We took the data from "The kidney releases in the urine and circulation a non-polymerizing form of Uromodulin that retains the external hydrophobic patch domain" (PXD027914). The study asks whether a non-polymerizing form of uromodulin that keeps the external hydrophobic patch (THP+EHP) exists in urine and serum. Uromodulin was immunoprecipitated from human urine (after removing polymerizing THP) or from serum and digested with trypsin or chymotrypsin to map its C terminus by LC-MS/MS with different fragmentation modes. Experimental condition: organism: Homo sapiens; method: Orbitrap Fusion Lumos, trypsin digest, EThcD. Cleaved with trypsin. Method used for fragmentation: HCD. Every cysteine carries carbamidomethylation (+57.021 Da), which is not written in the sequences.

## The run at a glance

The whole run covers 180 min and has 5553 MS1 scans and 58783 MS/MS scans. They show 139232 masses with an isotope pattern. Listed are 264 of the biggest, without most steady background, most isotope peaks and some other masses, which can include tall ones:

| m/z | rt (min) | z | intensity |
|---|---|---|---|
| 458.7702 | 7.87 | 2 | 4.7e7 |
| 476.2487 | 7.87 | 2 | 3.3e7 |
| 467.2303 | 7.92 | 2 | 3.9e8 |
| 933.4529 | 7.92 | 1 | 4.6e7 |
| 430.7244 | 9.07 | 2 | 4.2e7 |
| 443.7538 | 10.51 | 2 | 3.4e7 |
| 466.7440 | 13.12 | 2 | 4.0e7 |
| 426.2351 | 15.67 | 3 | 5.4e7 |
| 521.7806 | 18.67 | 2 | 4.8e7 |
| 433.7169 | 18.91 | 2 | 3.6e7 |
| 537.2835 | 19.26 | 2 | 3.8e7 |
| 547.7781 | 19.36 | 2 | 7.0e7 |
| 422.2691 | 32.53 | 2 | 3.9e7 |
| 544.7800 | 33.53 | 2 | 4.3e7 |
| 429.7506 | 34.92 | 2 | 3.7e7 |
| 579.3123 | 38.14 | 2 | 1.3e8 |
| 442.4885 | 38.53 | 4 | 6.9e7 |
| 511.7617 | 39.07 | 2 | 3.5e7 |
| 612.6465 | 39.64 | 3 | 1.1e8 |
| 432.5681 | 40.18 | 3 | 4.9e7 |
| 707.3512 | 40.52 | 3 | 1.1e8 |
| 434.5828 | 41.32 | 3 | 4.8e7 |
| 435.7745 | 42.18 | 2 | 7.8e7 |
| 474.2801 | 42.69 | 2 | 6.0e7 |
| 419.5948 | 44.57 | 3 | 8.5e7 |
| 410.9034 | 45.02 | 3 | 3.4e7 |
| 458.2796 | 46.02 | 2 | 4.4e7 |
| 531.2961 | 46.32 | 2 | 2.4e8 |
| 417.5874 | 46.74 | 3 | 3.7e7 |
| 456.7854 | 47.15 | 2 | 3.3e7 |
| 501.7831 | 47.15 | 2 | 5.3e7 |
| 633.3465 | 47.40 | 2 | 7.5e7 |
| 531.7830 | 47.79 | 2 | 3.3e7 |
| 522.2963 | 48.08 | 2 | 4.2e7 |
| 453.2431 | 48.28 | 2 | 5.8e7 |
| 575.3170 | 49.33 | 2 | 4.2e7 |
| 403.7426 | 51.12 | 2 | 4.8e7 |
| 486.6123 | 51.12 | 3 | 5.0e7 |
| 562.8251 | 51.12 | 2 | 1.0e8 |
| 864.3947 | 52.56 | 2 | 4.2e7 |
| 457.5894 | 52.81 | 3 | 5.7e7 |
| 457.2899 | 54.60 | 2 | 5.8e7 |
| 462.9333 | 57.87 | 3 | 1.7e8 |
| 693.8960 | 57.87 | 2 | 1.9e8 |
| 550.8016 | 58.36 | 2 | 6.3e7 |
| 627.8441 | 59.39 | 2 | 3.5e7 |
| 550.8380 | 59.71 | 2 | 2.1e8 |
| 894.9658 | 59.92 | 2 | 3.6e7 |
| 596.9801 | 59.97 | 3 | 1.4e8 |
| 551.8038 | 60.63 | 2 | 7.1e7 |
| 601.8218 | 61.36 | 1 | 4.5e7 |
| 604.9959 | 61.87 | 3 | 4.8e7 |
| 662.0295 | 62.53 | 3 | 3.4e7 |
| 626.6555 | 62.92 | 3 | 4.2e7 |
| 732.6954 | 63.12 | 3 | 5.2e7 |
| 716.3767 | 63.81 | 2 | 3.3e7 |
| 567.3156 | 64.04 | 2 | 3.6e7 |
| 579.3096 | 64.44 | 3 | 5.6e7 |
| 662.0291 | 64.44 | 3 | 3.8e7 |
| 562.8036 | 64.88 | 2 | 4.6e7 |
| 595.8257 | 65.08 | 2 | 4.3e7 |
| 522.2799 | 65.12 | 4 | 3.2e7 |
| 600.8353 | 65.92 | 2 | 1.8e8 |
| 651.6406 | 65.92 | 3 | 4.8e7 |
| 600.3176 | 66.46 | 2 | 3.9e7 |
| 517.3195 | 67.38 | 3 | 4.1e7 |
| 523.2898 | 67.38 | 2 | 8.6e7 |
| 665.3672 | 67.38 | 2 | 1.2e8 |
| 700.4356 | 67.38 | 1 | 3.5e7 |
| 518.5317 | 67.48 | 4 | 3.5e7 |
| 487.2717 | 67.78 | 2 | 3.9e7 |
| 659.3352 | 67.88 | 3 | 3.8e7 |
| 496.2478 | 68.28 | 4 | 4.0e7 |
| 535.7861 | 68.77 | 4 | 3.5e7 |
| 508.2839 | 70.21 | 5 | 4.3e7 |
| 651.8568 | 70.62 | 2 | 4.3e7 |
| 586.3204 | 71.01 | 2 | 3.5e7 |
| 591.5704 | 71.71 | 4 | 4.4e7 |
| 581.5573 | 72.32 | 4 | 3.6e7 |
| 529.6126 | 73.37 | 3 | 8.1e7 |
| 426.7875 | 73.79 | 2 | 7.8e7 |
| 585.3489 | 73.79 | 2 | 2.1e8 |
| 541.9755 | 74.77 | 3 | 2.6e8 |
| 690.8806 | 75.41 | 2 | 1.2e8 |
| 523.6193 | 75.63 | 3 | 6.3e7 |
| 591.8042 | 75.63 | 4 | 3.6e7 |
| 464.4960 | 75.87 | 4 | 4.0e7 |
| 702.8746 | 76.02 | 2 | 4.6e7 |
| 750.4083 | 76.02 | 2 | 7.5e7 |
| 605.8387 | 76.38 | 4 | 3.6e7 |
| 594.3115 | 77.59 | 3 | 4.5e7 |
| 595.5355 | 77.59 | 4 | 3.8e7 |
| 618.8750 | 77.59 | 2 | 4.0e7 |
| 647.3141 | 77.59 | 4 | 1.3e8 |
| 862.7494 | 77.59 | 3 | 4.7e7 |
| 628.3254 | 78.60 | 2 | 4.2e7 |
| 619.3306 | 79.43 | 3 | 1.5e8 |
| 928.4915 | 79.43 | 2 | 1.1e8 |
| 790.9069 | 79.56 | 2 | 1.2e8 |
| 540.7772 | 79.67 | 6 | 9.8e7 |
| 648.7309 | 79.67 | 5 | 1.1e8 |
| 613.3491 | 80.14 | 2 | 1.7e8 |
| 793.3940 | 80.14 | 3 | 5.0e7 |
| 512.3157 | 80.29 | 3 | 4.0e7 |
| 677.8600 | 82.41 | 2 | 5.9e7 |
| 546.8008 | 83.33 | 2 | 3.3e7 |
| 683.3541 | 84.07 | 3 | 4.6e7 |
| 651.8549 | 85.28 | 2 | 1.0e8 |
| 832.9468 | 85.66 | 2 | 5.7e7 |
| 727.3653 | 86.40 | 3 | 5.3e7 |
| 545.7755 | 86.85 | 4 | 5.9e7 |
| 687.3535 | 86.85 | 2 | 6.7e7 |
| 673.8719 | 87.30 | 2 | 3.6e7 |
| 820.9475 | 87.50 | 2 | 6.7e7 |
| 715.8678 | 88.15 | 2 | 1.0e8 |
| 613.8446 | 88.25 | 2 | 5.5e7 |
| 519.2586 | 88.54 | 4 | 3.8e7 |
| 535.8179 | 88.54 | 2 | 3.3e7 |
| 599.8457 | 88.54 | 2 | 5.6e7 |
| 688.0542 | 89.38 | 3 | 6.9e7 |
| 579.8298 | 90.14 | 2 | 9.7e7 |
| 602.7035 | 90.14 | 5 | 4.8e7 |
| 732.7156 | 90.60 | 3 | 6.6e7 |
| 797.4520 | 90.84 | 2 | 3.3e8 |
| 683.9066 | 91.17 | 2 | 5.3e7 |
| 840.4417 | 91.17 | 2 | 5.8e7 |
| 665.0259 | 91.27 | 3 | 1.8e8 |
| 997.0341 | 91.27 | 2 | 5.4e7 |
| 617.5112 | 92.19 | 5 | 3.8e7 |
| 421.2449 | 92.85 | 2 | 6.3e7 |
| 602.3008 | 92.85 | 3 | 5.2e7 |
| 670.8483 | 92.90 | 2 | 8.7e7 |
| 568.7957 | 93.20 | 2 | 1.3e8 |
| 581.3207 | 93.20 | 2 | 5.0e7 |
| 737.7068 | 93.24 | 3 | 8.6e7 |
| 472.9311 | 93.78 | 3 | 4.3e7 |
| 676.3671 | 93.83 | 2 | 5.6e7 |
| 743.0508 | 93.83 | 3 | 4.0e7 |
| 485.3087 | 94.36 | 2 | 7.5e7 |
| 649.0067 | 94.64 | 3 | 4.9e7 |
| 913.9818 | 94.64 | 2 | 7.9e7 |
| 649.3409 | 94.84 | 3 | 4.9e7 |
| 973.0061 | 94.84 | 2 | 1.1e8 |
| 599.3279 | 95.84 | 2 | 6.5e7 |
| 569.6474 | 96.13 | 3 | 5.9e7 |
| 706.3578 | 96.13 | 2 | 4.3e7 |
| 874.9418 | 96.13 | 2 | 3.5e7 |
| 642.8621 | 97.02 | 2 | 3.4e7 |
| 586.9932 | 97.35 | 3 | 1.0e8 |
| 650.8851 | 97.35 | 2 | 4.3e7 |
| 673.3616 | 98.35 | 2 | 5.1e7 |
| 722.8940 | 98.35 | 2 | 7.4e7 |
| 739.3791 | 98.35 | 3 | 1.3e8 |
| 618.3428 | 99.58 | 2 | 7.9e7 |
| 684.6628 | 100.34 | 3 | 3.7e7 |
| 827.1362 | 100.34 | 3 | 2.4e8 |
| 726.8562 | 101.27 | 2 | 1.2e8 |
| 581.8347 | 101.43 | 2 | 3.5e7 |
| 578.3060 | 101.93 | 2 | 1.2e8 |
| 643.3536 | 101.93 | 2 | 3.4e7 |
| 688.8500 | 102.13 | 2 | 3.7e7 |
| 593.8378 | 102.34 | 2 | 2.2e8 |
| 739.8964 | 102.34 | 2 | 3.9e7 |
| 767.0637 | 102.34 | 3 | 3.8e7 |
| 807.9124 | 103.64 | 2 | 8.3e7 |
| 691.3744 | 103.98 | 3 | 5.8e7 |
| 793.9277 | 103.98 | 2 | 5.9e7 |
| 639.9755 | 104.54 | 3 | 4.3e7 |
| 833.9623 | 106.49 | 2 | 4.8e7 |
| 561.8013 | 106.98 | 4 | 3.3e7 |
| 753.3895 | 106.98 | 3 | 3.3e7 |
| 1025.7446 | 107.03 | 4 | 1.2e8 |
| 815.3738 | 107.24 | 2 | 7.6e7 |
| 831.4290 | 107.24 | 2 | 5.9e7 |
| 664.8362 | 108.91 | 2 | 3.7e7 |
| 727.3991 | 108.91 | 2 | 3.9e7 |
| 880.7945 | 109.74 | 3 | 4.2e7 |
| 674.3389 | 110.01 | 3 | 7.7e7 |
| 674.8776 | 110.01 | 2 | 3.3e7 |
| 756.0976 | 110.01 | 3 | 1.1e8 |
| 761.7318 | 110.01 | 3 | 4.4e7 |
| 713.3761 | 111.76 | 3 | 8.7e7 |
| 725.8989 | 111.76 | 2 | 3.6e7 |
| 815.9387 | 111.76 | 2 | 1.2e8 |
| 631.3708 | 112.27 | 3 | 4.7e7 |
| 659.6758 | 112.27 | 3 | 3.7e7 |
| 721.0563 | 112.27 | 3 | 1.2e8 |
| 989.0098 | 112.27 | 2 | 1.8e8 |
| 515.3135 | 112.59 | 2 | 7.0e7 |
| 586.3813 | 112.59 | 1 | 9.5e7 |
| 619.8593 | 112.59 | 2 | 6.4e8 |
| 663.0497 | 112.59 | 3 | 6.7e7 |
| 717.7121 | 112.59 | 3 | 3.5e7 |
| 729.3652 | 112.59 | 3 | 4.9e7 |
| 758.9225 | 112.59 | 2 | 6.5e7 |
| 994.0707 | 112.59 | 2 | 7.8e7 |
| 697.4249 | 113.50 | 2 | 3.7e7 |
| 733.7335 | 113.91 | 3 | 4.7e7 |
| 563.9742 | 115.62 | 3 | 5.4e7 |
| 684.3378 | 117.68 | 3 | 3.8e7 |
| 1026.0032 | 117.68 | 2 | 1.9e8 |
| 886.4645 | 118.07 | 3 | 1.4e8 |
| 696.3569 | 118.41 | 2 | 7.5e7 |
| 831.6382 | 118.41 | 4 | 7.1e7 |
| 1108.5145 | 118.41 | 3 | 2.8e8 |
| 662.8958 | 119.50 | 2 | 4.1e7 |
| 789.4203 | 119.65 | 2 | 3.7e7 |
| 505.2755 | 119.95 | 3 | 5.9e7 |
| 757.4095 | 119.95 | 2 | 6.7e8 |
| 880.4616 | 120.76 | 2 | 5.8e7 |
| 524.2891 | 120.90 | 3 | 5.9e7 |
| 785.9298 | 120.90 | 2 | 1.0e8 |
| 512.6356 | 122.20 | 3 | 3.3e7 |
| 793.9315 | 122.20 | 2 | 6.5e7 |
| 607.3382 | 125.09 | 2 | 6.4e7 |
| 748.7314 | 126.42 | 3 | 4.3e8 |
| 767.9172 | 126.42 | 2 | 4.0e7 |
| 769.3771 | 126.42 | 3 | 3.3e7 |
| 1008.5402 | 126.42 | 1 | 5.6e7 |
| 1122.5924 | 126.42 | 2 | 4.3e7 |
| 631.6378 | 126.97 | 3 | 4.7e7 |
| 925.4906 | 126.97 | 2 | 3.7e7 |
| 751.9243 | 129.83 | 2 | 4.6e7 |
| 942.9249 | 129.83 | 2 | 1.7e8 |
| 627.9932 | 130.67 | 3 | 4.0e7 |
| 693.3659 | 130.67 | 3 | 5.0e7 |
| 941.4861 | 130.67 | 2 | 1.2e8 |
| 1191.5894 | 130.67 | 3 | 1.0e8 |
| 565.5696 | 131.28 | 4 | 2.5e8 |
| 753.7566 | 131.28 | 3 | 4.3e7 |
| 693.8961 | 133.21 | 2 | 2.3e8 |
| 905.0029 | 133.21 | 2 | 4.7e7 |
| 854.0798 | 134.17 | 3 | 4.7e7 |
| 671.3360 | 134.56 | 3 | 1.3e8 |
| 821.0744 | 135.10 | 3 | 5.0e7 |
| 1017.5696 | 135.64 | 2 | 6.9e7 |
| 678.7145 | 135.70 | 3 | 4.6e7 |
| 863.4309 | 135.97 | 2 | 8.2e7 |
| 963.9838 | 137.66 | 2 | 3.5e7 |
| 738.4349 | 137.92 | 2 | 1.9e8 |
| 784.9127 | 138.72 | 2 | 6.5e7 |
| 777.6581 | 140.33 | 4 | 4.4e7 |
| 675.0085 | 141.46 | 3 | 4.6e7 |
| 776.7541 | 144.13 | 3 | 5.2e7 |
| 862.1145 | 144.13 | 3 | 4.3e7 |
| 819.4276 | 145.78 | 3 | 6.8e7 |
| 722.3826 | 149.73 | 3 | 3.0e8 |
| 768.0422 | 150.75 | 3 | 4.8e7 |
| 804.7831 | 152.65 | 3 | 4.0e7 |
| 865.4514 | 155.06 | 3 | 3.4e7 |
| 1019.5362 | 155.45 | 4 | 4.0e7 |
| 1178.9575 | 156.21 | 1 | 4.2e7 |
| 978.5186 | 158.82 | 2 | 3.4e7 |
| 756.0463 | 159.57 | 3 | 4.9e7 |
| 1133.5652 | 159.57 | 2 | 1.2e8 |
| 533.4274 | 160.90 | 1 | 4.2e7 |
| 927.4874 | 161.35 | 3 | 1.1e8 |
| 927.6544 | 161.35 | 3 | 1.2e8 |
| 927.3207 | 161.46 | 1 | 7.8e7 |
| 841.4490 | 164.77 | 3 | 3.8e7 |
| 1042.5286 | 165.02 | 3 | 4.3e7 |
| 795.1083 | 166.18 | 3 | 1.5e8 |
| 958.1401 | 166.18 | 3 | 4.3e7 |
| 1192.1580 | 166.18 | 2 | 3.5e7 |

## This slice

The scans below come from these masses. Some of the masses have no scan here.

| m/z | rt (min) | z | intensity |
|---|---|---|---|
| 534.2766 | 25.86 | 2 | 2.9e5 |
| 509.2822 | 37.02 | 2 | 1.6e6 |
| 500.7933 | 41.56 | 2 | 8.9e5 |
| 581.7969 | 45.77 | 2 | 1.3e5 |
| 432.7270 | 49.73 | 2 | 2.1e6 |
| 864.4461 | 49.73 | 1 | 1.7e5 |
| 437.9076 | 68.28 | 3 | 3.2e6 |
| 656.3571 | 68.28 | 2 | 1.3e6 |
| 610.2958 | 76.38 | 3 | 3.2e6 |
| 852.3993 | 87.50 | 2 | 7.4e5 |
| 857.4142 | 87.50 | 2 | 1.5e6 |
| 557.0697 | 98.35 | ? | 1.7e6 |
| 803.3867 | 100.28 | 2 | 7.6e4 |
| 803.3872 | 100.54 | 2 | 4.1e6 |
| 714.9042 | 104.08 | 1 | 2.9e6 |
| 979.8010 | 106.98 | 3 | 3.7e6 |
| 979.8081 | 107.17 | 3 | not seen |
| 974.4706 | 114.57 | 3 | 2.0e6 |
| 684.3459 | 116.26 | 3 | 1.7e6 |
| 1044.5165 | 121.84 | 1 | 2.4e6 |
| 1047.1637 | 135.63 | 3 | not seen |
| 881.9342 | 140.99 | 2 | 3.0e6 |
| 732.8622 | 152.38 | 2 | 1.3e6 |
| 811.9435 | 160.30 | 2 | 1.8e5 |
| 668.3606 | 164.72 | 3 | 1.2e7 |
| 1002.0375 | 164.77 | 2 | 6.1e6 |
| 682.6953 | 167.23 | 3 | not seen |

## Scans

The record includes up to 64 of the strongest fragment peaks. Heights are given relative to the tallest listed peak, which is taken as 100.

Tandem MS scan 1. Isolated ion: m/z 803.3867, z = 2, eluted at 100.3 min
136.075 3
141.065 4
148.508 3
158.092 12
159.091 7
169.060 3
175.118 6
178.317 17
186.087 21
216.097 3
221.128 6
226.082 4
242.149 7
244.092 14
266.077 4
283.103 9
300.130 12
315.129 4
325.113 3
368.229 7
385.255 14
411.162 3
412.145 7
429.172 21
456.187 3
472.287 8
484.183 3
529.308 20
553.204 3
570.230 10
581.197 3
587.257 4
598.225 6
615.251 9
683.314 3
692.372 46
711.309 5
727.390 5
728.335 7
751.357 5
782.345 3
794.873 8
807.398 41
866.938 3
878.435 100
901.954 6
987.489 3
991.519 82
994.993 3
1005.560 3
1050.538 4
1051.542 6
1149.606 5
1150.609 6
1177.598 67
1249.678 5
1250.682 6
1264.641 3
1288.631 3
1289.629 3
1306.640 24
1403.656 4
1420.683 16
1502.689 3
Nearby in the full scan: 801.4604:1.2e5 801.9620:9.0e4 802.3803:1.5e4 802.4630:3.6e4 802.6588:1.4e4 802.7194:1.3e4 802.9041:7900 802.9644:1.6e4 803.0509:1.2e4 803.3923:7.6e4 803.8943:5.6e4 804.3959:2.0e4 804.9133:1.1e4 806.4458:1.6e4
Annotation:
136.08 → imm Y
158.09 → a2
159.09 → imm W
169.06 → b2-NH3
175.12 → y1
186.09 → b2
216.10 → int. NE-CO
226.08 → int. NE-H2O
244.09 → int. NE
283.10 → b3-NH3
300.13 → b3
315.13 → int. ANE
368.23 → y3-NH3
385.26 → y3
411.16 → b4-H2O
412.15 → b4-NH3
429.17 → b4
472.29 → y4
529.31 → y5
587.26 → a5
598.23 → b5-NH3
615.25 → b5
692.37 → y6
711.31 → b6-NH3
728.34 → b6
782.35 → b7-NH3
794.87 → precursor-NH3^2
807.40 → y7
878.44 → y8
991.52 → y9
1177.60 → y10
1288.63 → y11-H2O
1289.63 → y11-H2O+i
1306.64 → y11
1403.66 → y12-NH3
1420.68 → y12
Sequence: NANEWLADYGSPLR 99%

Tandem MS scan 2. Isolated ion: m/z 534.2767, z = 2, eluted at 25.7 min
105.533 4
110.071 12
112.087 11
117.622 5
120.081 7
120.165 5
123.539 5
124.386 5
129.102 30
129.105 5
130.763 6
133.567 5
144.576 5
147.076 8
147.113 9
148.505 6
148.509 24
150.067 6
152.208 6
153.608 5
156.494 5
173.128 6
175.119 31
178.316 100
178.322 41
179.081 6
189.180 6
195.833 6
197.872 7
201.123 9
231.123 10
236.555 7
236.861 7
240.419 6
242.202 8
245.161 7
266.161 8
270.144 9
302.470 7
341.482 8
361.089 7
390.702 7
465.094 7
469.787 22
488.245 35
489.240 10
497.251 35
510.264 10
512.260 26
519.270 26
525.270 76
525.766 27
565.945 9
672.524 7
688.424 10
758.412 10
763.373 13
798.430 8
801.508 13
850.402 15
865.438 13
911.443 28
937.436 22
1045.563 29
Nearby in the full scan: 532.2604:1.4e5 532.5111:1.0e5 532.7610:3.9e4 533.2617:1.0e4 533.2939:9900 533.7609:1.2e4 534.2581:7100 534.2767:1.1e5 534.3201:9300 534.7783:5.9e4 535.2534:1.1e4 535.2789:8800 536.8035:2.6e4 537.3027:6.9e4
Annotation: nothing assigned
Sequence: no peptide assigned

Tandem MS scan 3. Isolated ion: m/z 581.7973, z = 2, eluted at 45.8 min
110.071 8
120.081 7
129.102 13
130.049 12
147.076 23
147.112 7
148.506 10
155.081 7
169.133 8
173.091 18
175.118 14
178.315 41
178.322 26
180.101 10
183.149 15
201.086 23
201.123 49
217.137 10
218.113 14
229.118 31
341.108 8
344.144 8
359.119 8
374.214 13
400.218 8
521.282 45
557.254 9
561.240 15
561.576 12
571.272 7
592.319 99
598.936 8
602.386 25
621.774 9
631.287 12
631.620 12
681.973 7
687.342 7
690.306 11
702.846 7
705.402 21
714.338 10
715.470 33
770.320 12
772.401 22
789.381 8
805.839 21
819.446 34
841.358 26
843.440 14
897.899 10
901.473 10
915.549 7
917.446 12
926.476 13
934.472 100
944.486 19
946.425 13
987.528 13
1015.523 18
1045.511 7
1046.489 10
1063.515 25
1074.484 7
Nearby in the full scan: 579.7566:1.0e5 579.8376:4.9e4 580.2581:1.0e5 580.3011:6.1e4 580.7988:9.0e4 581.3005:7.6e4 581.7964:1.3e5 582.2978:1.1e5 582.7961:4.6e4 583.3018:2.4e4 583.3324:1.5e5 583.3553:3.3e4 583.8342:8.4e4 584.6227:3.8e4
Annotation:
120.08 → imm F
175.12 → y1
201.12 → a2
229.12 → b2
341.11 → int. EDN-H2O
344.14 → b3
359.12 → int. EDN
374.21 → y3
521.28 → y4
571.27 → b5
592.32 → y5
705.40 → y6
789.38 → b7
819.45 → y7
934.47 → y8
1045.51 → y9-H2O
1046.49 → y9-NH3
1063.52 → y9
Sequence: VEDNLAFQAR 99%

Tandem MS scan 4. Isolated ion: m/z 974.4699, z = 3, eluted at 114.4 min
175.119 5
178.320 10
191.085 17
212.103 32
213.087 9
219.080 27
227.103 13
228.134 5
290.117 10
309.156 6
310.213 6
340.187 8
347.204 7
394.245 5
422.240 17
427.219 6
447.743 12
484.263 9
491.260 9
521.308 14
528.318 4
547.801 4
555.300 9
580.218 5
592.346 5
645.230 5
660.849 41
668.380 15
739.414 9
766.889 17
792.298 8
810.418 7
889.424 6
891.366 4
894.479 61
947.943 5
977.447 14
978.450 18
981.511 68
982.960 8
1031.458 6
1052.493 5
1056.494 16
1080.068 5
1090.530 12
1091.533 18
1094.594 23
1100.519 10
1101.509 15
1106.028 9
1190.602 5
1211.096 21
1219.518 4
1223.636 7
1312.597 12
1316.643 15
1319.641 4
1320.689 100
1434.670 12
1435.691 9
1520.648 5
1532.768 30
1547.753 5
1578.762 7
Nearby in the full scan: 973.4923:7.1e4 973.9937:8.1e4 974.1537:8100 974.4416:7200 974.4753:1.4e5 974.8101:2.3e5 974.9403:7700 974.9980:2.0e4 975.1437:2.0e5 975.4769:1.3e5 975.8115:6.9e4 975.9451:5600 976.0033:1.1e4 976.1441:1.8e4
Annotation:
175.12 → y1
191.09 → a2
212.10 → int. PN
213.09 → int. PD
219.08 → b2
227.10 → int. PE
290.12 → b3
309.16 → int. PNP
310.21 → int. PIV
340.19 → int. PEI
347.20 → y3
422.24 → int. PNPI
427.22 → int. PEIS
447.74 → y8^2
484.26 → y4
491.26 → y9^2
521.31 → int. PNPIV
528.32 → int. PIVFA
547.80 → y10^2
555.30 → y5
660.85 → y12^2
668.38 → y6
766.89 → y14^2
810.42 → b8
894.48 → y8
981.51 → y9
982.96 → y18^2
1056.49 → y19^2
1094.59 → y10
1106.03 → y20^2
1211.10 → y22^2
1223.64 → y11
1316.64 → y24^2
1320.69 → y12
1532.77 → y14
Sequence: SMAPNPIVFACSNPDPEISPELAHATR 99%

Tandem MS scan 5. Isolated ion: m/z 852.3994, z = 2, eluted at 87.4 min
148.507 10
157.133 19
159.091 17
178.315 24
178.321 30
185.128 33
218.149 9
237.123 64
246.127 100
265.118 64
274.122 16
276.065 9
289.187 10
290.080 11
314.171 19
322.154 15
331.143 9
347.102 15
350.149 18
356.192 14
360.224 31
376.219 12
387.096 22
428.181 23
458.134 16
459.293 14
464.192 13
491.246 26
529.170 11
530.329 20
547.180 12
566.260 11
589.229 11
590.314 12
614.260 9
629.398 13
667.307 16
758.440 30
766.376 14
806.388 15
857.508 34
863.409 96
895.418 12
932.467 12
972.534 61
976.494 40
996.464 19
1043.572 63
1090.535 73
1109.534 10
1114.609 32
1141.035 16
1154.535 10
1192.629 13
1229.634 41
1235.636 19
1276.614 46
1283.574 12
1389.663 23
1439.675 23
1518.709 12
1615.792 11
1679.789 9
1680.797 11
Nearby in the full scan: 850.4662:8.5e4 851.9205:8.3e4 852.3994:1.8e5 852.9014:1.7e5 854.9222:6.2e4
Annotation:
159.09 → imm W
237.12 → a2
265.12 → b2
376.22 → y3
428.18 → b3
464.19 → int. YWN
491.25 → y4
590.31 → y5
614.26 → b4
806.39 → y7
863.41 → y8
976.49 → y9
1090.54 → y10
1276.61 → y11
1439.68 → y12
Sequence: TYYWNLGSEVDTQK 99%

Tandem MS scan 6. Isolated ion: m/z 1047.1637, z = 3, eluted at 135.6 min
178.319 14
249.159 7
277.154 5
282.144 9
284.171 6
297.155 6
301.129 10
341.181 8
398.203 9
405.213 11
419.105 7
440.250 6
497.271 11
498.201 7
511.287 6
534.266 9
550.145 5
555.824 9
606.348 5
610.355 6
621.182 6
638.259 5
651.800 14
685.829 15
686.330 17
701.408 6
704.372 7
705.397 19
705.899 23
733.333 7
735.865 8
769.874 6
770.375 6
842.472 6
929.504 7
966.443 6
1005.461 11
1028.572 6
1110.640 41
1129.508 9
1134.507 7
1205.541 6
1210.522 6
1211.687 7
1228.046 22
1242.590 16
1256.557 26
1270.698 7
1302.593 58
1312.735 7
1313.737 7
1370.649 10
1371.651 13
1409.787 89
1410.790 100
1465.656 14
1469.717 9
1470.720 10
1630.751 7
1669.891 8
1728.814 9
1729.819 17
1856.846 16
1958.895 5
Annotation:
284.17 → y2
440.25 → b5-H2O
498.20 → int. PGPMD
511.29 → b6-H2O
534.27 → y4
610.36 → b7-H2O
651.80 → y12^2
704.37 → y6
733.33 → y13^2
1005.46 → y9
1134.51 → y10
1205.54 → y11
1228.05 → y22^2
1256.56 → y23^2
1302.59 → y12
1465.66 → y13
1856.85 → y16
Sequence: GISVTAVGPGPMDTPFFYPAEGEDAVSYHK 90%
Probable co-eluting peptide: YLQLCAEHNIQVCVPTTPAQIYHLLR, 3+, precursor 1046.54. Ions: b2 277.15, b3 405.21, y5 701.41, y9 1110.64, b9 1129.51, y10 1211.69, b10 1242.59, y11 1312.74, b11 1370.65, y12 1409.79, b12 1469.72, b14 1728.81

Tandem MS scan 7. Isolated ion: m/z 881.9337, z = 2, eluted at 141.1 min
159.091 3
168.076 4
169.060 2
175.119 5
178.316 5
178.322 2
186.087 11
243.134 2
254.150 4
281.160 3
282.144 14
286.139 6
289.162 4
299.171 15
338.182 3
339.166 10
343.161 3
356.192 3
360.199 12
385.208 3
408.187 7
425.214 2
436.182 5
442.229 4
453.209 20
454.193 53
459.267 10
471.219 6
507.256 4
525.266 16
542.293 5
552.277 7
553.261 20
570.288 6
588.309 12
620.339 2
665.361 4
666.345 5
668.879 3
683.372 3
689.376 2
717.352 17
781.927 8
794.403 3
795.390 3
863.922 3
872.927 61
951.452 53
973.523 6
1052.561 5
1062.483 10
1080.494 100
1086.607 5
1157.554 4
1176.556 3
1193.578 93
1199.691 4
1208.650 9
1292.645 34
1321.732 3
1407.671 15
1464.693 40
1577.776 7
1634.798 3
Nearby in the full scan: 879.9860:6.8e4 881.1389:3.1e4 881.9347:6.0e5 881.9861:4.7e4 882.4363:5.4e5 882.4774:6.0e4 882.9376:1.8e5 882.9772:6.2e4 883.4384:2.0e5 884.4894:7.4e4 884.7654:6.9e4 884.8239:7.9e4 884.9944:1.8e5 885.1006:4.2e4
Annotation:
168.08 → b2-H2O
169.06 → b2-NH3
175.12 → y1
186.09 → b2
243.13 → int. IE
281.16 → b3-H2O
282.14 → b3-NH3
286.14 → int. LGD
289.16 → y2
299.17 → b3
338.18 → b4-H2O
339.17 → b4-NH3
343.16 → int. GLGD
356.19 → b4
360.20 → y3
385.21 → int. LGDV
453.21 → b5-H2O
454.19 → b5-NH3
459.27 → y4
471.22 → b5
542.29 → a6
552.28 → b6-H2O
553.26 → b6-NH3
570.29 → b6
588.31 → y5
665.36 → b7-H2O
666.35 → b7-NH3
683.37 → b7
717.35 → y6
794.40 → b8-H2O
795.39 → b8-NH3
872.93 → precursor-H2O^2
951.45 → y8
1062.48 → y9-H2O
1080.49 → y9
1157.55 → b11-H2O
1176.56 → y10-NH3
1193.58 → y10
1292.65 → y11
1407.67 → y12
1464.69 → y13
1577.78 → y14
1634.80 → y15
Sequence: QGLGDVIEAYEEVANR 99%

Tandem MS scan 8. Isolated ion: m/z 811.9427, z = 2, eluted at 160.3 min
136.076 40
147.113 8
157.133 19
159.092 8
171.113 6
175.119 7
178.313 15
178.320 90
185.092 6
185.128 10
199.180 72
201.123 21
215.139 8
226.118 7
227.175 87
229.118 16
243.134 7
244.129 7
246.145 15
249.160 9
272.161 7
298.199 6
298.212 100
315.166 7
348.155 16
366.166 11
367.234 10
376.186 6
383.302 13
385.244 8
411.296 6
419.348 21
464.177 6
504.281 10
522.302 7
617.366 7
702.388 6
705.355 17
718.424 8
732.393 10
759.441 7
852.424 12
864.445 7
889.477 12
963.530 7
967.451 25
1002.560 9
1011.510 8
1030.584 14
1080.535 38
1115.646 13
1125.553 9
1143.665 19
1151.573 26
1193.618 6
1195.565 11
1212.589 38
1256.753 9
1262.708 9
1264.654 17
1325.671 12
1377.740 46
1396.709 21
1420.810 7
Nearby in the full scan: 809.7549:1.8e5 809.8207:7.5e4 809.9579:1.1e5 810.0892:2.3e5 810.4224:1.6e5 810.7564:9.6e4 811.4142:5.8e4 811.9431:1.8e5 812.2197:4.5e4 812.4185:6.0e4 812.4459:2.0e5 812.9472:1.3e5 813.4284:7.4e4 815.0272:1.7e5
Annotation:
157.13 → int. LA-CO
185.13 → int. LA
199.18 → a2
201.12 → int. IS
227.18 → b2
229.12 → y2-NH3
244.13 → int. DK
246.15 → y2
272.16 → int. AIS
298.21 → b3
315.17 → int. ISN
376.19 → int. LFD
383.30 → a4
385.24 → int. LAIS
411.30 → b4
464.18 → int. SNFD
504.28 → int. FDKL
732.39 → y6-NH3
759.44 → b7
864.45 → y7
1002.56 → b9
1011.51 → y8
1115.65 → b10
1125.55 → y9
1195.57 → y10-NH3
1212.59 → y10
1262.71 → b11
1325.67 → y11
1377.74 → b12
1396.71 → y12
Sequence: ILAISNFDKLFDIN 99%

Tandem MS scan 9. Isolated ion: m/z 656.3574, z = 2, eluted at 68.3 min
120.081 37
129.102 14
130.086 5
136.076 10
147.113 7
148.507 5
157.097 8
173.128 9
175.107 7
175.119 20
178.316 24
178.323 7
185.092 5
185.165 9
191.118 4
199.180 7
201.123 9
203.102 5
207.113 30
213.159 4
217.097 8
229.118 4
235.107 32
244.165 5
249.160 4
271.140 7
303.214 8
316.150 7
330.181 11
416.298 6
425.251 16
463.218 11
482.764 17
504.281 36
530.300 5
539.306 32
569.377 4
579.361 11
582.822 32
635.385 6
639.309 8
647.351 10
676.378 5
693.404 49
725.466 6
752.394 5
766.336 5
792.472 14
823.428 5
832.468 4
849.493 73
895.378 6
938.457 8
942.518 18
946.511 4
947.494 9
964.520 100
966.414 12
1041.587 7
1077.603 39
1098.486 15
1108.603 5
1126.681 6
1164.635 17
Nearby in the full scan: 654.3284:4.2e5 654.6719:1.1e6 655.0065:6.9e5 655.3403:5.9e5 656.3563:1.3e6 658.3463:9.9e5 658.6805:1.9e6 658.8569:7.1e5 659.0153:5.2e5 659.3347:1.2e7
Annotation:
120.08 → imm F
129.10 → int. GV-CO
136.08 → imm Y
157.10 → int. GV
173.13 → int. SL-CO
175.12 → y1
201.12 → int. SL
207.11 → a2
217.10 → b2-H2O
229.12 → int. LD
235.11 → b2
271.14 → int. GVN
303.21 → y2
316.15 → int. SLD
330.18 → b3-H2O
416.30 → y3
425.25 → y7^2
463.22 → b4
482.76 → y8^2
530.30 → y9-H2O^2
539.31 → y9^2
579.36 → y4
582.82 → y10^2
647.35 → precursor-H2O^2
676.38 → y5-NH3
693.40 → y5
792.47 → y6
832.47 → y7-NH3
849.49 → y7
946.51 → y8-H2O
947.49 → y8-NH3
964.52 → y8
1077.60 → y9
1164.64 → y10
Sequence: FSLDGVNYIKR 99%

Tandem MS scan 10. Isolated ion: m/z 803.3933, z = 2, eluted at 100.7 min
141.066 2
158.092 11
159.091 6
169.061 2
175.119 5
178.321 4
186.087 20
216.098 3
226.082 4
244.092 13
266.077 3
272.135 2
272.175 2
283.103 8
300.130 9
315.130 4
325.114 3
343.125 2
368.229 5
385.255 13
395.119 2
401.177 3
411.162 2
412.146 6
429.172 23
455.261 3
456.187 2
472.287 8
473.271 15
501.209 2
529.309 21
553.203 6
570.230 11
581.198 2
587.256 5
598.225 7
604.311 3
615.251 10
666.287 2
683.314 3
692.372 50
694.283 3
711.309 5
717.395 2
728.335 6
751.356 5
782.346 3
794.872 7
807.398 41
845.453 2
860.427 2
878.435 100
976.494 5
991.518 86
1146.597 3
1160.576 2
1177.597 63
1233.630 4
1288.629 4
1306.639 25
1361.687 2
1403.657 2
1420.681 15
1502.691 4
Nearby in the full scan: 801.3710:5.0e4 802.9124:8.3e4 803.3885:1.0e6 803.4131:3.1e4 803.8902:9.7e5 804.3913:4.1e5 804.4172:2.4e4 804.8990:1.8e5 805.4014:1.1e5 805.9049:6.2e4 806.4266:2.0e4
Same precursor as scan 1 and at about the same time. Shared peaks include scan 1's y5, y6, y7, y8, y9, y10, y11 and y12.
Annotation:
158.09 → a2
159.09 → imm W
169.06 → b2-NH3
175.12 → y1
186.09 → b2
216.10 → int. NE-CO
226.08 → int. NE-H2O
244.09 → int. NE
272.14 → a3
283.10 → b3-NH3
300.13 → b3
315.13 → int. ANE
368.23 → y3-NH3
385.26 → y3
401.18 → a4
411.16 → b4-H2O
412.15 → b4-NH3
429.17 → b4
455.26 → y4-NH3
472.29 → y4
501.21 → int. ANEW
529.31 → y5
587.26 → a5
598.23 → b5-NH3
615.25 → b5
692.37 → y6
711.31 → b6-NH3
728.34 → b6
782.35 → b7-NH3
794.87 → precursor-NH3^2
807.40 → y7
860.43 → y8-H2O
878.44 → y8
991.52 → y9
1160.58 → y10-NH3
1177.60 → y10
1288.63 → y11-H2O
1306.64 → y11
1403.66 → y12-NH3
1420.68 → y12
Sequence: NANEWLADYGSPLR 90%

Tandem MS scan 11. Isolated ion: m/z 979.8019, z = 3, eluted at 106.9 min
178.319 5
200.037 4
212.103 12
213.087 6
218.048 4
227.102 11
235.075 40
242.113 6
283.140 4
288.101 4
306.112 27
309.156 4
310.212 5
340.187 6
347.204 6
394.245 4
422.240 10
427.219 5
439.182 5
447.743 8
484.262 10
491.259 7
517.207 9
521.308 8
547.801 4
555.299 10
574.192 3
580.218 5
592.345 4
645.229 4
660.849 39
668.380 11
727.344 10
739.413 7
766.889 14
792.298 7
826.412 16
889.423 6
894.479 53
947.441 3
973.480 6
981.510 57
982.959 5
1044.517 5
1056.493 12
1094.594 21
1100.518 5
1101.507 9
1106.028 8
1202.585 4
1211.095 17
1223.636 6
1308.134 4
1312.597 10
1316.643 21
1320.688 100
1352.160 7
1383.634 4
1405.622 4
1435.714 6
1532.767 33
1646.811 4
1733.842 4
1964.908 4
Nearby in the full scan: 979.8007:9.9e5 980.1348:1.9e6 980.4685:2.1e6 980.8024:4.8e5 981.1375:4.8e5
Compared with scan 4, this peptide measures about 16.00 Da heavier. The peaks in common include scan 4's y12^2, y14, y14^2, y18^2, y19^2, y20^2, y22^2 and y24^2. Moved by the same mass: that scan's b2 to 235.08, b3 to 306.11, b8 to 826.41.
Annotation:
212.10 → int. PN
213.09 → int. PD
227.10 → int. PE
235.08 → b2
242.11 → b3-CH4SO
283.14 → int. APN
288.10 → b3-H2O
306.11 → b3
309.16 → int. PNP
310.21 → int. PIV
340.19 → int. PEI
347.20 → y3
422.24 → int. PNPI
427.22 → int. PEIS
439.18 → int. PDPE
447.74 → y8^2
484.26 → y4
491.26 → y9^2
517.21 → b5
521.31 → int. PNPIV
547.80 → y10^2
555.30 → y5
660.85 → y12^2
668.38 → y6
727.34 → b7
766.89 → y14^2
826.41 → b8
894.48 → y8
947.44 → y17^2
973.48 → b9
981.51 → y9
982.96 → y18^2
1044.52 → b10
1056.49 → y19^2
1094.59 → y10
1106.03 → y20^2
1202.59 → y22-NH3^2
1211.10 → y22^2
1223.64 → y11
1308.13 → y24-NH3^2
1316.64 → y24^2
1320.69 → y12
1352.16 → y25^2
1405.62 → b13
1435.71 → y13
1532.77 → y14
1646.81 → y15
1733.84 → y16
1964.91 → y18
Sequence: SM[+15.9949]APNPIVFACSNPDPEISPELAHATR 99%

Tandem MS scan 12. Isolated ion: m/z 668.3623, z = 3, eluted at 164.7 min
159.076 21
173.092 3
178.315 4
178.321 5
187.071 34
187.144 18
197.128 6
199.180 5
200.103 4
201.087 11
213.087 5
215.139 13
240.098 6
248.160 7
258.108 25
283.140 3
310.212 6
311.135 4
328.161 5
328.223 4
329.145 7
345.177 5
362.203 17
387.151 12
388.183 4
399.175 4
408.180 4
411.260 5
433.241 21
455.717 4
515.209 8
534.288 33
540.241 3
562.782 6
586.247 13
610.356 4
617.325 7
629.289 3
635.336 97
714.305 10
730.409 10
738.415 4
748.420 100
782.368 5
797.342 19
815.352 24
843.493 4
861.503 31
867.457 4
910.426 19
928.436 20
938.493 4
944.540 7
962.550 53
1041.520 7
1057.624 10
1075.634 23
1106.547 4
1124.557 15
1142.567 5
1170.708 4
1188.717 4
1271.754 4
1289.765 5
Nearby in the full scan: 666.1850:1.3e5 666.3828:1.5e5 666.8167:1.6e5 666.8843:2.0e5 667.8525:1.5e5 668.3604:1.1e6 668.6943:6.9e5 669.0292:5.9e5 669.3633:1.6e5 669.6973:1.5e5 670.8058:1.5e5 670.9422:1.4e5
Annotation:
159.08 → a2
173.09 → y3-NH3^2
187.07 → b2
187.14 → int. TL-CO
197.13 → int. TL-H2O
200.10 → int. QA
201.09 → int. AE
215.14 → int. TL
240.10 → b3-H2O
248.16 → y2
258.11 → b3
310.21 → int. TLL-H2O
311.14 → int. AEQ-H2O
328.16 → int. QAQ
328.22 → int. TLL
329.15 → int. AEQ
345.18 → y3-NH3
362.20 → y3
387.15 → b4
388.18 → int. TTAN
433.24 → y4
515.21 → b5
534.29 → y5
586.25 → b6
617.33 → y6-H2O
635.34 → y6
714.31 → b7
730.41 → y7-H2O
748.42 → y7
797.34 → b8-H2O
815.35 → b8
843.49 → y8-H2O
861.50 → y8
910.43 → b9-H2O
928.44 → b9
962.55 → y9
1041.52 → b10
1057.62 → y10-H2O
1075.63 → y10
1124.56 → b11-H2O
1142.57 → b11
1170.71 → y11-H2O
1188.72 → y11
1271.75 → y12-H2O
1289.77 → y12
Sequence: DAAEQAQTLLTILTTANTK 99%

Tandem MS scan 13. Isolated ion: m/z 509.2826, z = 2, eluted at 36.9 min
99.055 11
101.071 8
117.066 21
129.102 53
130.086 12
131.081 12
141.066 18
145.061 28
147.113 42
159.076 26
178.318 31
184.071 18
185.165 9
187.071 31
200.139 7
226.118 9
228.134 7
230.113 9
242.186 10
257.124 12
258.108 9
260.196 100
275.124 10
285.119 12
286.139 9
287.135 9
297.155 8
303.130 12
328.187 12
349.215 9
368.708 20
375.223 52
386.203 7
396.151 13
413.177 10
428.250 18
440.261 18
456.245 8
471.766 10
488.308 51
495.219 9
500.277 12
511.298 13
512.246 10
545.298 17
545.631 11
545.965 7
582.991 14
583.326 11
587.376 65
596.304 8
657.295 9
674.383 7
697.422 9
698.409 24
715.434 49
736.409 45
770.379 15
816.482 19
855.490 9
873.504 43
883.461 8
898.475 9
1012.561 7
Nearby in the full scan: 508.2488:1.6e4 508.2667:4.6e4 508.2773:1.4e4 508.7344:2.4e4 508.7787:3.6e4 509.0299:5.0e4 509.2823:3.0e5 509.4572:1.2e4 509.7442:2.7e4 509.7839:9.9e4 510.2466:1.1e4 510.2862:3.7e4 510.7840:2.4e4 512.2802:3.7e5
Annotation:
101.07 → imm Q
117.07 → a2
129.10 → y1-H2O
130.09 → y1-NH3
131.08 → int. GT-CO
141.07 → int. GT-H2O
145.06 → b2
147.11 → y1
159.08 → int. GT
184.07 → b3-H2O
200.14 → int. QV-CO
228.13 → int. QV
230.11 → int. TQ
242.19 → y2-H2O
260.20 → y2
285.12 → b4-H2O
287.14 → int. GTQ
303.13 → b4
328.19 → int. VID
349.22 → y6-H2O^2
375.22 → y3
386.20 → int. GTQV
413.18 → b5-H2O
428.25 → y8-H2O^2
471.77 → y9-H2O^2
488.31 → y4
500.28 → precursor-H2O^2
512.25 → b6-H2O
587.38 → y5
697.42 → y6-H2O
698.41 → y6-NH3
715.43 → y6
816.48 → y7
855.49 → y8-H2O
873.50 → y8
Sequence: GSGTQVIDLK 99%
Probable co-eluting peptide: GEVIGGRQEELKPQAPAPR, 4+, precursor 508.78. Ions: b2 187.07, b3 286.14, y4 440.26, b5 456.25, y5 511.30, y7 736.41

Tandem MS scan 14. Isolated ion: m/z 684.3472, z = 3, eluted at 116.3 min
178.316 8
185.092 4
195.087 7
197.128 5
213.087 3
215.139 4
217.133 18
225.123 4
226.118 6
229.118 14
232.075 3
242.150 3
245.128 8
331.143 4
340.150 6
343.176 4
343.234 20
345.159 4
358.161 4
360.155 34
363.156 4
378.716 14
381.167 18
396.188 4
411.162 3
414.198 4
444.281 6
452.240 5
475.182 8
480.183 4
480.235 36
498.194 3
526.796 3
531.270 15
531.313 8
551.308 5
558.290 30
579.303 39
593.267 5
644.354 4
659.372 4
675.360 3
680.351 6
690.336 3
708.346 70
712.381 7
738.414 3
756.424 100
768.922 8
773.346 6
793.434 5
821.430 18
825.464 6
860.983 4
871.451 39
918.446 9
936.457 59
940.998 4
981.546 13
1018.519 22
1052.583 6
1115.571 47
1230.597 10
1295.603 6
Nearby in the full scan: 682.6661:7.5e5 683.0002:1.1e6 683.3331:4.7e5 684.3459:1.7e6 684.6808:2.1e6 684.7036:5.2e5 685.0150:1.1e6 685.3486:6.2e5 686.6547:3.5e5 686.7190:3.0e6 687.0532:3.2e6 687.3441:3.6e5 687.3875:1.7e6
Annotation:
185.09 → int. DP-CO
195.09 → b2
197.13 → int. PV
213.09 → int. DP
217.13 → int. PF-CO
226.12 → int. PQ
229.12 → int. VE
245.13 → int. PF
340.15 → int. EID-H2O
343.18 → int. GWV
343.23 → y3
358.16 → int. EID
360.16 → int. DPF
363.16 → b3-H2O
378.72 → y7^2
381.17 → b3
414.20 → int. PQST
444.28 → y4
452.24 → a4
475.18 → int. DPFD
480.24 → b4
531.31 → y5
551.31 → a5
558.29 → y10^2
579.30 → b5
659.37 → y6
680.35 → a6
690.34 → b6-H2O
708.35 → b6
738.41 → y7-H2O
756.42 → y7
793.43 → a7
821.43 → b7
871.45 → y8
918.45 → b8-H2O
936.46 → b8
1018.52 → y9
1115.57 → y10
1230.60 → y11
1295.60 → b11
Sequence: HGWVVEIDPFDPQSTPVK 99%

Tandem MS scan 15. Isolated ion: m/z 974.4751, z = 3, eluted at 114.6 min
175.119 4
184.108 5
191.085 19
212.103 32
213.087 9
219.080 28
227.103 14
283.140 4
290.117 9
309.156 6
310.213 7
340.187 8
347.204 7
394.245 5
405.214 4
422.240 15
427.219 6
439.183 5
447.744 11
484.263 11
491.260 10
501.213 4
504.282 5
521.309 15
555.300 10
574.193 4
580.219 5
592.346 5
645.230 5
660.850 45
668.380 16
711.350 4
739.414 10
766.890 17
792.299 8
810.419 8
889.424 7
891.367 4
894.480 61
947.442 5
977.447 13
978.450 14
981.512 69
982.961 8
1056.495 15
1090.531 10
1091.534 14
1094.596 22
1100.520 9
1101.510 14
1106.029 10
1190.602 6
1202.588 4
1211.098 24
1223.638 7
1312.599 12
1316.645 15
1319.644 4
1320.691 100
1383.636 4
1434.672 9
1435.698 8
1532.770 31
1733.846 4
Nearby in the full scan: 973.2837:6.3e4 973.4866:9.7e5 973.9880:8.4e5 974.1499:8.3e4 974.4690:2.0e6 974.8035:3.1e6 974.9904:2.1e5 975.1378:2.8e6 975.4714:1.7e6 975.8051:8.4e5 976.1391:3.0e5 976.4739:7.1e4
Same precursor as scan 4 and at about the same time. Recurring here: scan 4's y12^2, y14, y14^2, y18^2, y19^2, y20^2, y22^2 and y24^2.
Annotation:
175.12 → y1
184.11 → int. PN-CO
191.09 → a2
212.10 → int. PN
213.09 → int. PD
219.08 → b2
227.10 → int. PE
283.14 → int. APN
290.12 → b3
309.16 → int. PNP
310.21 → int. PIV
340.19 → int. PEI
347.20 → y3
422.24 → int. PNPI
427.22 → int. PEIS
439.18 → int. PDPE
447.74 → y8^2
484.26 → y4
491.26 → y9^2
501.21 → b5
521.31 → int. PNPIV
555.30 → y5
660.85 → y12^2
668.38 → y6
711.35 → b7
766.89 → y14^2
810.42 → b8
894.48 → y8
947.44 → y17^2
981.51 → y9
982.96 → y18^2
1056.50 → y19^2
1094.60 → y10
1106.03 → y20^2
1202.59 → y22-NH3^2
1211.10 → y22^2
1223.64 → y11
1316.65 → y24^2
1320.69 → y12
1532.77 → y14
1733.85 → y16
Sequence: SMAPNPIVFACSNPDPEISPELAHATR 90%

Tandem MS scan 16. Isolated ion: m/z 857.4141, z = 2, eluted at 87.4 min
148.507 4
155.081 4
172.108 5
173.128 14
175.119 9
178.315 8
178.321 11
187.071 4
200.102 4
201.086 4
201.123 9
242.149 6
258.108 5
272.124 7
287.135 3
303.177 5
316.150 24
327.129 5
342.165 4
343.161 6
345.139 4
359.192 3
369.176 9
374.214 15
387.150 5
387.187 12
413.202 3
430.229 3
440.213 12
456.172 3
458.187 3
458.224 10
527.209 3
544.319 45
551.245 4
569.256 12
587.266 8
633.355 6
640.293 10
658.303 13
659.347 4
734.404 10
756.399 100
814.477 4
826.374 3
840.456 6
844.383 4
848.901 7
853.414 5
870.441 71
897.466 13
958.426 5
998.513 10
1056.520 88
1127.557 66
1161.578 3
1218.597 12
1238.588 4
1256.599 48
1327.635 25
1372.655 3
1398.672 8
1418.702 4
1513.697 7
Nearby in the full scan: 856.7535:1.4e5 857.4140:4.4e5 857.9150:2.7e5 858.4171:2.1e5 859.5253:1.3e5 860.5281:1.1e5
Annotation:
172.11 → int. AQ-CO
173.13 → a2
175.12 → y1
187.07 → int. DA
200.10 → int. AQ
201.09 → int. AE
201.12 → b2
242.15 → int. GIA
258.11 → int. DAA
272.12 → int. AAE
303.18 → y2
316.15 → b3
327.13 → int. NPD
343.16 → int. AAEA
359.19 → a4
369.18 → b4-H2O
374.21 → y3
387.15 → int. DAAE
387.19 → b4
430.23 → a5
440.21 → b5-H2O
458.22 → b5
544.32 → y5
569.26 → b6-H2O
587.27 → b6
640.29 → b7-H2O
658.30 → b7
659.35 → y6
756.40 → y7
826.37 → b8-H2O
844.38 → b8
848.90 → precursor-NH3^2
853.41 → y8-NH3
870.44 → y8
958.43 → b9
1056.52 → y9
1127.56 → y10
1238.59 → y11-H2O
1256.60 → y11
1327.64 → y12
1398.67 → y13
1513.70 → y14
Sequence: SLDAAEAWNPDGIAQR 99%

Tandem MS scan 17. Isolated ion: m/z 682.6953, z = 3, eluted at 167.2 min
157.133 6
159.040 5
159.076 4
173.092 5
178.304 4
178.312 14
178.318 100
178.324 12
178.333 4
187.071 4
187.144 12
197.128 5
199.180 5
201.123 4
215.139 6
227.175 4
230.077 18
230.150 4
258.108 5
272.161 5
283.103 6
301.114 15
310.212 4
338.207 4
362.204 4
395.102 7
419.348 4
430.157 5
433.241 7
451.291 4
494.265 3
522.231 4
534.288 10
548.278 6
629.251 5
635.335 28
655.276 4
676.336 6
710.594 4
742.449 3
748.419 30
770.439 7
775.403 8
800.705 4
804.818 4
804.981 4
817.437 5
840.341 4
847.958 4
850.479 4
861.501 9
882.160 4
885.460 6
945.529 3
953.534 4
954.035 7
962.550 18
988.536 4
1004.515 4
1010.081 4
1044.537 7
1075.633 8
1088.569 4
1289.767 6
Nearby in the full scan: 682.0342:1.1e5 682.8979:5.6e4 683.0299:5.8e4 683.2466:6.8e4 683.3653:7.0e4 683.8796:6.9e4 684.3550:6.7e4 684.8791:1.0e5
Compared with scan 12, this peptide measures about 43.00 Da heavier. Shared peaks include scan 12's y4, y5, y6, y7, y8, y9, y10 and y12. Moved by the same mass: that scan's b2 to 230.08, b3 to 301.11, b4 to 430.16, b6 to 629.25.
Annotation:
159.04 → b1
173.09 → y3-NH3^2
230.08 → b2
230.15 → y2-H2O
283.10 → b3-H2O
301.11 → b3
362.20 → y3
430.16 → b4
433.24 → y4
534.29 → y5
629.25 → b6
635.34 → y6
748.42 → y7
840.34 → b8-H2O
861.50 → y8
945.53 → y9-NH3
962.55 → y9
1075.63 → y10
1289.77 → y12
Sequence: [+43.0058]-DAAEQAQTLLTILTTANTK 90%

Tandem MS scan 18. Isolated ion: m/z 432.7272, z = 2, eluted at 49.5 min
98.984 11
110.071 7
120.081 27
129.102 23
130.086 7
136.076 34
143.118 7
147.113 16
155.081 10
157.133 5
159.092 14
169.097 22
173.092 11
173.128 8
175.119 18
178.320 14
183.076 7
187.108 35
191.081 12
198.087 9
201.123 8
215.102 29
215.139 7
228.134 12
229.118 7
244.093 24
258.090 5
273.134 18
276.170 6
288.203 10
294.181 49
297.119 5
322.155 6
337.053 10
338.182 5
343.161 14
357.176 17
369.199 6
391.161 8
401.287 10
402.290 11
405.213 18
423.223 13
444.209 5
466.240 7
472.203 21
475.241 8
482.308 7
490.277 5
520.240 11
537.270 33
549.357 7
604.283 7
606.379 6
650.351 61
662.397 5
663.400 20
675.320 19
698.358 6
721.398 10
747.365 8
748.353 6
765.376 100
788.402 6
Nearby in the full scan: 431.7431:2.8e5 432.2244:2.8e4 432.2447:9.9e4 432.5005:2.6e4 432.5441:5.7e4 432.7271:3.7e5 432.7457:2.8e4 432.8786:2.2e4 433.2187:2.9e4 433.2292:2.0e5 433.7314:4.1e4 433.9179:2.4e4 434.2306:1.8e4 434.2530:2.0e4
Annotation:
120.08 → imm F
129.10 → y1-H2O
130.09 → y1-NH3
147.11 → y1
187.11 → a2
201.12 → int. DL-CO
215.10 → b2
228.13 → int. LN
229.12 → int. DL
244.09 → int. NE
276.17 → y2-H2O
294.18 → y2
343.16 → int. DLN
357.18 → int. LNE
391.16 → int. NEF
405.21 → y3-H2O
423.22 → y3
472.20 → int. DLNE
520.24 → y4-NH3
537.27 → y4
650.35 → y5
747.37 → y6-H2O
748.35 → y6-NH3
765.38 → y6
Sequence: VDLNEFK 98%
Probable co-eluting peptide: YWSAIAEHYR, 3+, precursor 432.54. Ions: y1 175.12, y2 338.18, y3 475.24, y4 604.28, y5 675.32, y6 788.40

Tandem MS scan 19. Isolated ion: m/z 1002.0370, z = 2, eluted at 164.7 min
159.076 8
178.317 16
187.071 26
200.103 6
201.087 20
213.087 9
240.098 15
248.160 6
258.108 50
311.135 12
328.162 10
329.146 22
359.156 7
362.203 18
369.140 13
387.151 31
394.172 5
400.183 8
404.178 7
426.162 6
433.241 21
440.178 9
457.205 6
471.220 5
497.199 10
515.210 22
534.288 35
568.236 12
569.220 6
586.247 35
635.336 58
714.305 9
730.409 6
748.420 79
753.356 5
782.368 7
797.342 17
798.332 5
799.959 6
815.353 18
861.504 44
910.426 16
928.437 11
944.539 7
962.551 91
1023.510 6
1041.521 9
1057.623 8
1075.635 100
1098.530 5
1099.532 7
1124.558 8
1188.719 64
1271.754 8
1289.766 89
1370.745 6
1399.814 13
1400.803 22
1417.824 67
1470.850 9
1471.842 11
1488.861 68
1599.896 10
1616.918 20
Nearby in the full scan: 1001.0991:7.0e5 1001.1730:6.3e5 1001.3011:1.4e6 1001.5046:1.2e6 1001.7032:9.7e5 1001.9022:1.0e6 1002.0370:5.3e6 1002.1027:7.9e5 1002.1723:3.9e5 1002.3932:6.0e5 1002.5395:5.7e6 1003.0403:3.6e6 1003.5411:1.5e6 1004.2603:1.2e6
The same neutral mass as scan 12, at another charge and at about the same time. Shared peaks include scan 12's y5, y6, y7, y8, y9, y10, y11 and y12.
Annotation:
159.08 → a2
187.07 → b2
200.10 → int. QA
201.09 → int. AE
240.10 → b3-H2O
248.16 → y2
258.11 → b3
311.14 → int. AEQ-H2O
328.16 → int. QAQ
329.15 → int. AEQ
359.16 → a4
362.20 → y3
369.14 → b4-H2O
387.15 → b4
400.18 → int. AAEQ
433.24 → y4
457.21 → int. EQAQ
497.20 → b5-H2O
515.21 → b5
534.29 → y5
568.24 → b6-H2O
569.22 → b6-NH3
586.25 → b6
635.34 → y6
714.31 → b7
730.41 → y7-H2O
748.42 → y7
797.34 → b8-H2O
798.33 → b8-NH3
799.96 → y15-H2O^2
815.35 → b8
861.50 → y8
910.43 → b9-H2O
928.44 → b9
962.55 → y9
1023.51 → b10-H2O
1041.52 → b10
1057.62 → y10-H2O
1075.64 → y10
1124.56 → b11-H2O
1188.72 → y11
1271.75 → y12-H2O
1289.77 → y12
1399.81 → y13-H2O
1400.80 → y13-NH3
1417.82 → y13
1470.85 → y14-H2O
1471.84 → y14-NH3
1488.86 → y14
1599.90 → y15-NH3
1616.92 → y15
Sequence: DAAEQAQTLLTILTTANTK 99%

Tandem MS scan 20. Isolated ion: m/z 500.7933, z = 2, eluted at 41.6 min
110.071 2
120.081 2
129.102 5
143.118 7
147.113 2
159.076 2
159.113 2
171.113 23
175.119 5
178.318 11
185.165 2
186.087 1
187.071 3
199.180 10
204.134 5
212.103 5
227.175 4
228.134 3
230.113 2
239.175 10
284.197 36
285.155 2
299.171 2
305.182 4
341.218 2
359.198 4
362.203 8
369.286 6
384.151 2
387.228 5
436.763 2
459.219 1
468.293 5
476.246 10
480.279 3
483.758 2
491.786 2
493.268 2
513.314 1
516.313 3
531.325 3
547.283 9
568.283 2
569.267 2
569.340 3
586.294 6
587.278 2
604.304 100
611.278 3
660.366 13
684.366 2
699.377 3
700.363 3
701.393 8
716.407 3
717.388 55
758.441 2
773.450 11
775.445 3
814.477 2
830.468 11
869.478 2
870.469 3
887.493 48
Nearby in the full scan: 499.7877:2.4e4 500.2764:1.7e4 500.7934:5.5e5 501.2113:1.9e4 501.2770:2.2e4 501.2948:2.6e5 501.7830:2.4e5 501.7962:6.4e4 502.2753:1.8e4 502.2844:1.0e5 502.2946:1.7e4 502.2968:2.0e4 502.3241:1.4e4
Annotation:
129.10 → y1-H2O
143.12 → a2
147.11 → y1
159.08 → int. GT
171.11 → b2
186.09 → int. AN
199.18 → int. LL-CO
204.13 → y2
227.18 → int. LL
230.11 → y5-NH3^2
284.20 → b3
305.18 → y3
341.22 → int. GLLG
359.20 → y8^2
362.20 → y4
459.22 → y5-NH3
476.25 → y5
491.79 → precursor-H2O^2
547.28 → y6
586.29 → y7-H2O
587.28 → y7-NH3
604.30 → y7
699.38 → y8-H2O
700.36 → y8-NH3
717.39 → y8
830.47 → y9
869.48 → y10-H2O
870.47 → y10-NH3
887.49 → y10
Sequence: IGLLGANGTGK 99%

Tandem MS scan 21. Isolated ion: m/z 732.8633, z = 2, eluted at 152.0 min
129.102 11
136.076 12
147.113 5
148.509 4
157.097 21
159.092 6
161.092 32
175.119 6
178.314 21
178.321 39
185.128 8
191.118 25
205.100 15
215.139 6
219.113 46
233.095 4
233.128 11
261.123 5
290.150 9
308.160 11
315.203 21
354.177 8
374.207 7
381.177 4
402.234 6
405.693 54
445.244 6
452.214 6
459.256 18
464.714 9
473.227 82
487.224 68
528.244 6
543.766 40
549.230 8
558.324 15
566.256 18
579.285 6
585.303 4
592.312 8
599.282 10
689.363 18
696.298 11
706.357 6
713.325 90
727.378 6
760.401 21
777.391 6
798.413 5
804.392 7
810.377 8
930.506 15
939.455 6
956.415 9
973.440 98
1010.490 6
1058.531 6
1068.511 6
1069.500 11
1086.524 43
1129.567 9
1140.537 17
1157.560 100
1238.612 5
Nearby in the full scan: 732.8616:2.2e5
Annotation:
136.08 → imm Y
161.09 → y2
290.15 → y3-H2O
308.16 → y3
354.18 → int. PAAN
374.21 → int. PYL
381.18 → int. PDPA
445.24 → int. PYLA
452.21 → int. PDPAA
528.24 → b5
566.26 → int. PDPAAN
592.31 → int. PYLAF
599.28 → b6
696.30 → b7-NH3
713.33 → b7
810.38 → b8
956.42 → b9-NH3
973.44 → b9
1058.53 → a10
1068.51 → b10-H2O
1069.50 → b10-NH3
1086.52 → b10
1129.57 → a11
1140.54 → b11-NH3
1157.56 → b11
Sequence: FPDPAANPYLAFAA 90%; alternatively PFDPAANPYLAFAA 5%
These differ by one swap of neighbours.

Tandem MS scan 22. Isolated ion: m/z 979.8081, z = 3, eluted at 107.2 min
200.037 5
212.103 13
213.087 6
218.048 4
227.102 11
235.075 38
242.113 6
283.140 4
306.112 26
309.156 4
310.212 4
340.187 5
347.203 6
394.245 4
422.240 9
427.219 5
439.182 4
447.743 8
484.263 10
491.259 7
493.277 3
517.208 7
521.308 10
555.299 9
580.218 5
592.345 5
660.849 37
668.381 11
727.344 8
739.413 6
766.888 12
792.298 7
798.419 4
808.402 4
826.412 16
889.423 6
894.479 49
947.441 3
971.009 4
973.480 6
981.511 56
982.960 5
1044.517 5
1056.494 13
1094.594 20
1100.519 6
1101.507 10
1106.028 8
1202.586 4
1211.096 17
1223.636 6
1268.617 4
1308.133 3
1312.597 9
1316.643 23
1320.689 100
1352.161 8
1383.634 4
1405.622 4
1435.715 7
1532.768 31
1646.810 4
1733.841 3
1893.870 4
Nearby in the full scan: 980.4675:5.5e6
Same precursor as scan 11 and at about the same time. Shared peaks include scan 11's y16, y17^2, y18^2, y19^2, y20^2, y22^2, y24^2 and y25^2.
Annotation:
212.10 → int. PN
213.09 → int. PD
227.10 → int. PE
235.08 → b2
242.11 → b3-CH4SO
283.14 → int. APN
306.11 → b3
309.16 → int. PNP
310.21 → int. PIV
340.19 → int. PEI
347.20 → y3
422.24 → int. PNPI
427.22 → int. PEIS
439.18 → int. PDPE
447.74 → y8^2
484.26 → y4
491.26 → y9^2
517.21 → b5
521.31 → int. PNPIV
555.30 → y5
660.85 → y12^2
668.38 → y6
727.34 → b7
766.89 → y14^2
798.42 → a8
808.40 → b8-H2O
826.41 → b8
894.48 → y8
947.44 → y17^2
973.48 → b9
981.51 → y9
982.96 → y18^2
1044.52 → b10
1056.49 → y19^2
1094.59 → y10
1106.03 → y20^2
1202.59 → y22-NH3^2
1211.10 → y22^2
1223.64 → y11
1308.13 → y24-NH3^2
1316.64 → y24^2
1320.69 → y12
1352.16 → y25^2
1405.62 → b13
1435.72 → y13
1532.77 → y14
1646.81 → y15
1733.84 → y16
1893.87 → y17
Sequence: SM[+15.9949]APNPIVFACSNPDPEISPELAHATR 90%

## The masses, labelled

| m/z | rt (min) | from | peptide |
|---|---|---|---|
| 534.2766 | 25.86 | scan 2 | unlabelled |
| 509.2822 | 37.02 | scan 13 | GSGTQVIDLK |
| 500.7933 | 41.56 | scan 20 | IGLLGANGTGK |
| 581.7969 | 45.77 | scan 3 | VEDNLAFQAR |
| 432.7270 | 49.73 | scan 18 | VDLNEFK |
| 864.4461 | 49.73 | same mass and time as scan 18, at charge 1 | VDLNEFK |
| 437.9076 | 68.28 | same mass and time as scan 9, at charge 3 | FSLDGVNYIKR |
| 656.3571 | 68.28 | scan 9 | FSLDGVNYIKR |
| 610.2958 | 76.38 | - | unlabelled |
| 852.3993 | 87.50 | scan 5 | TYYWNLGSEVDTQK |
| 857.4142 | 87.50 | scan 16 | SLDAAEAWNPDGIAQR |
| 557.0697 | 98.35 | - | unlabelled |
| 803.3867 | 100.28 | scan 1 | NANEWLADYGSPLR |
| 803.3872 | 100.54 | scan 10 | NANEWLADYGSPLR |
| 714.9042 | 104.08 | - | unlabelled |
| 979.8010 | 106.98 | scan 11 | SM[+15.9949]APNPIVFACSNPDPEISPELAHATR |
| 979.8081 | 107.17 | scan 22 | SM[+15.9949]APNPIVFACSNPDPEISPELAHATR |
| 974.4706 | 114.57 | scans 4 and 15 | SMAPNPIVFACSNPDPEISPELAHATR |
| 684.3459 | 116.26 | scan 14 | HGWVVEIDPFDPQSTPVK |
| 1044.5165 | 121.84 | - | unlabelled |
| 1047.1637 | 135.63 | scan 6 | GISVTAVGPGPMDTPFFYPAEGEDAVSYHK |
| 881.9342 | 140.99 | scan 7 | QGLGDVIEAYEEVANR |
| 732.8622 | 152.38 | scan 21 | FPDPAANPYLAFAA |
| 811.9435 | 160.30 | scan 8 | ILAISNFDKLFDIN |
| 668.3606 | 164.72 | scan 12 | DAAEQAQTLLTILTTANTK |
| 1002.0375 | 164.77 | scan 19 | DAAEQAQTLLTILTTANTK |
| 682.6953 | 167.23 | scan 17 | [+43.0058]-DAAEQAQTLLTILTTANTK |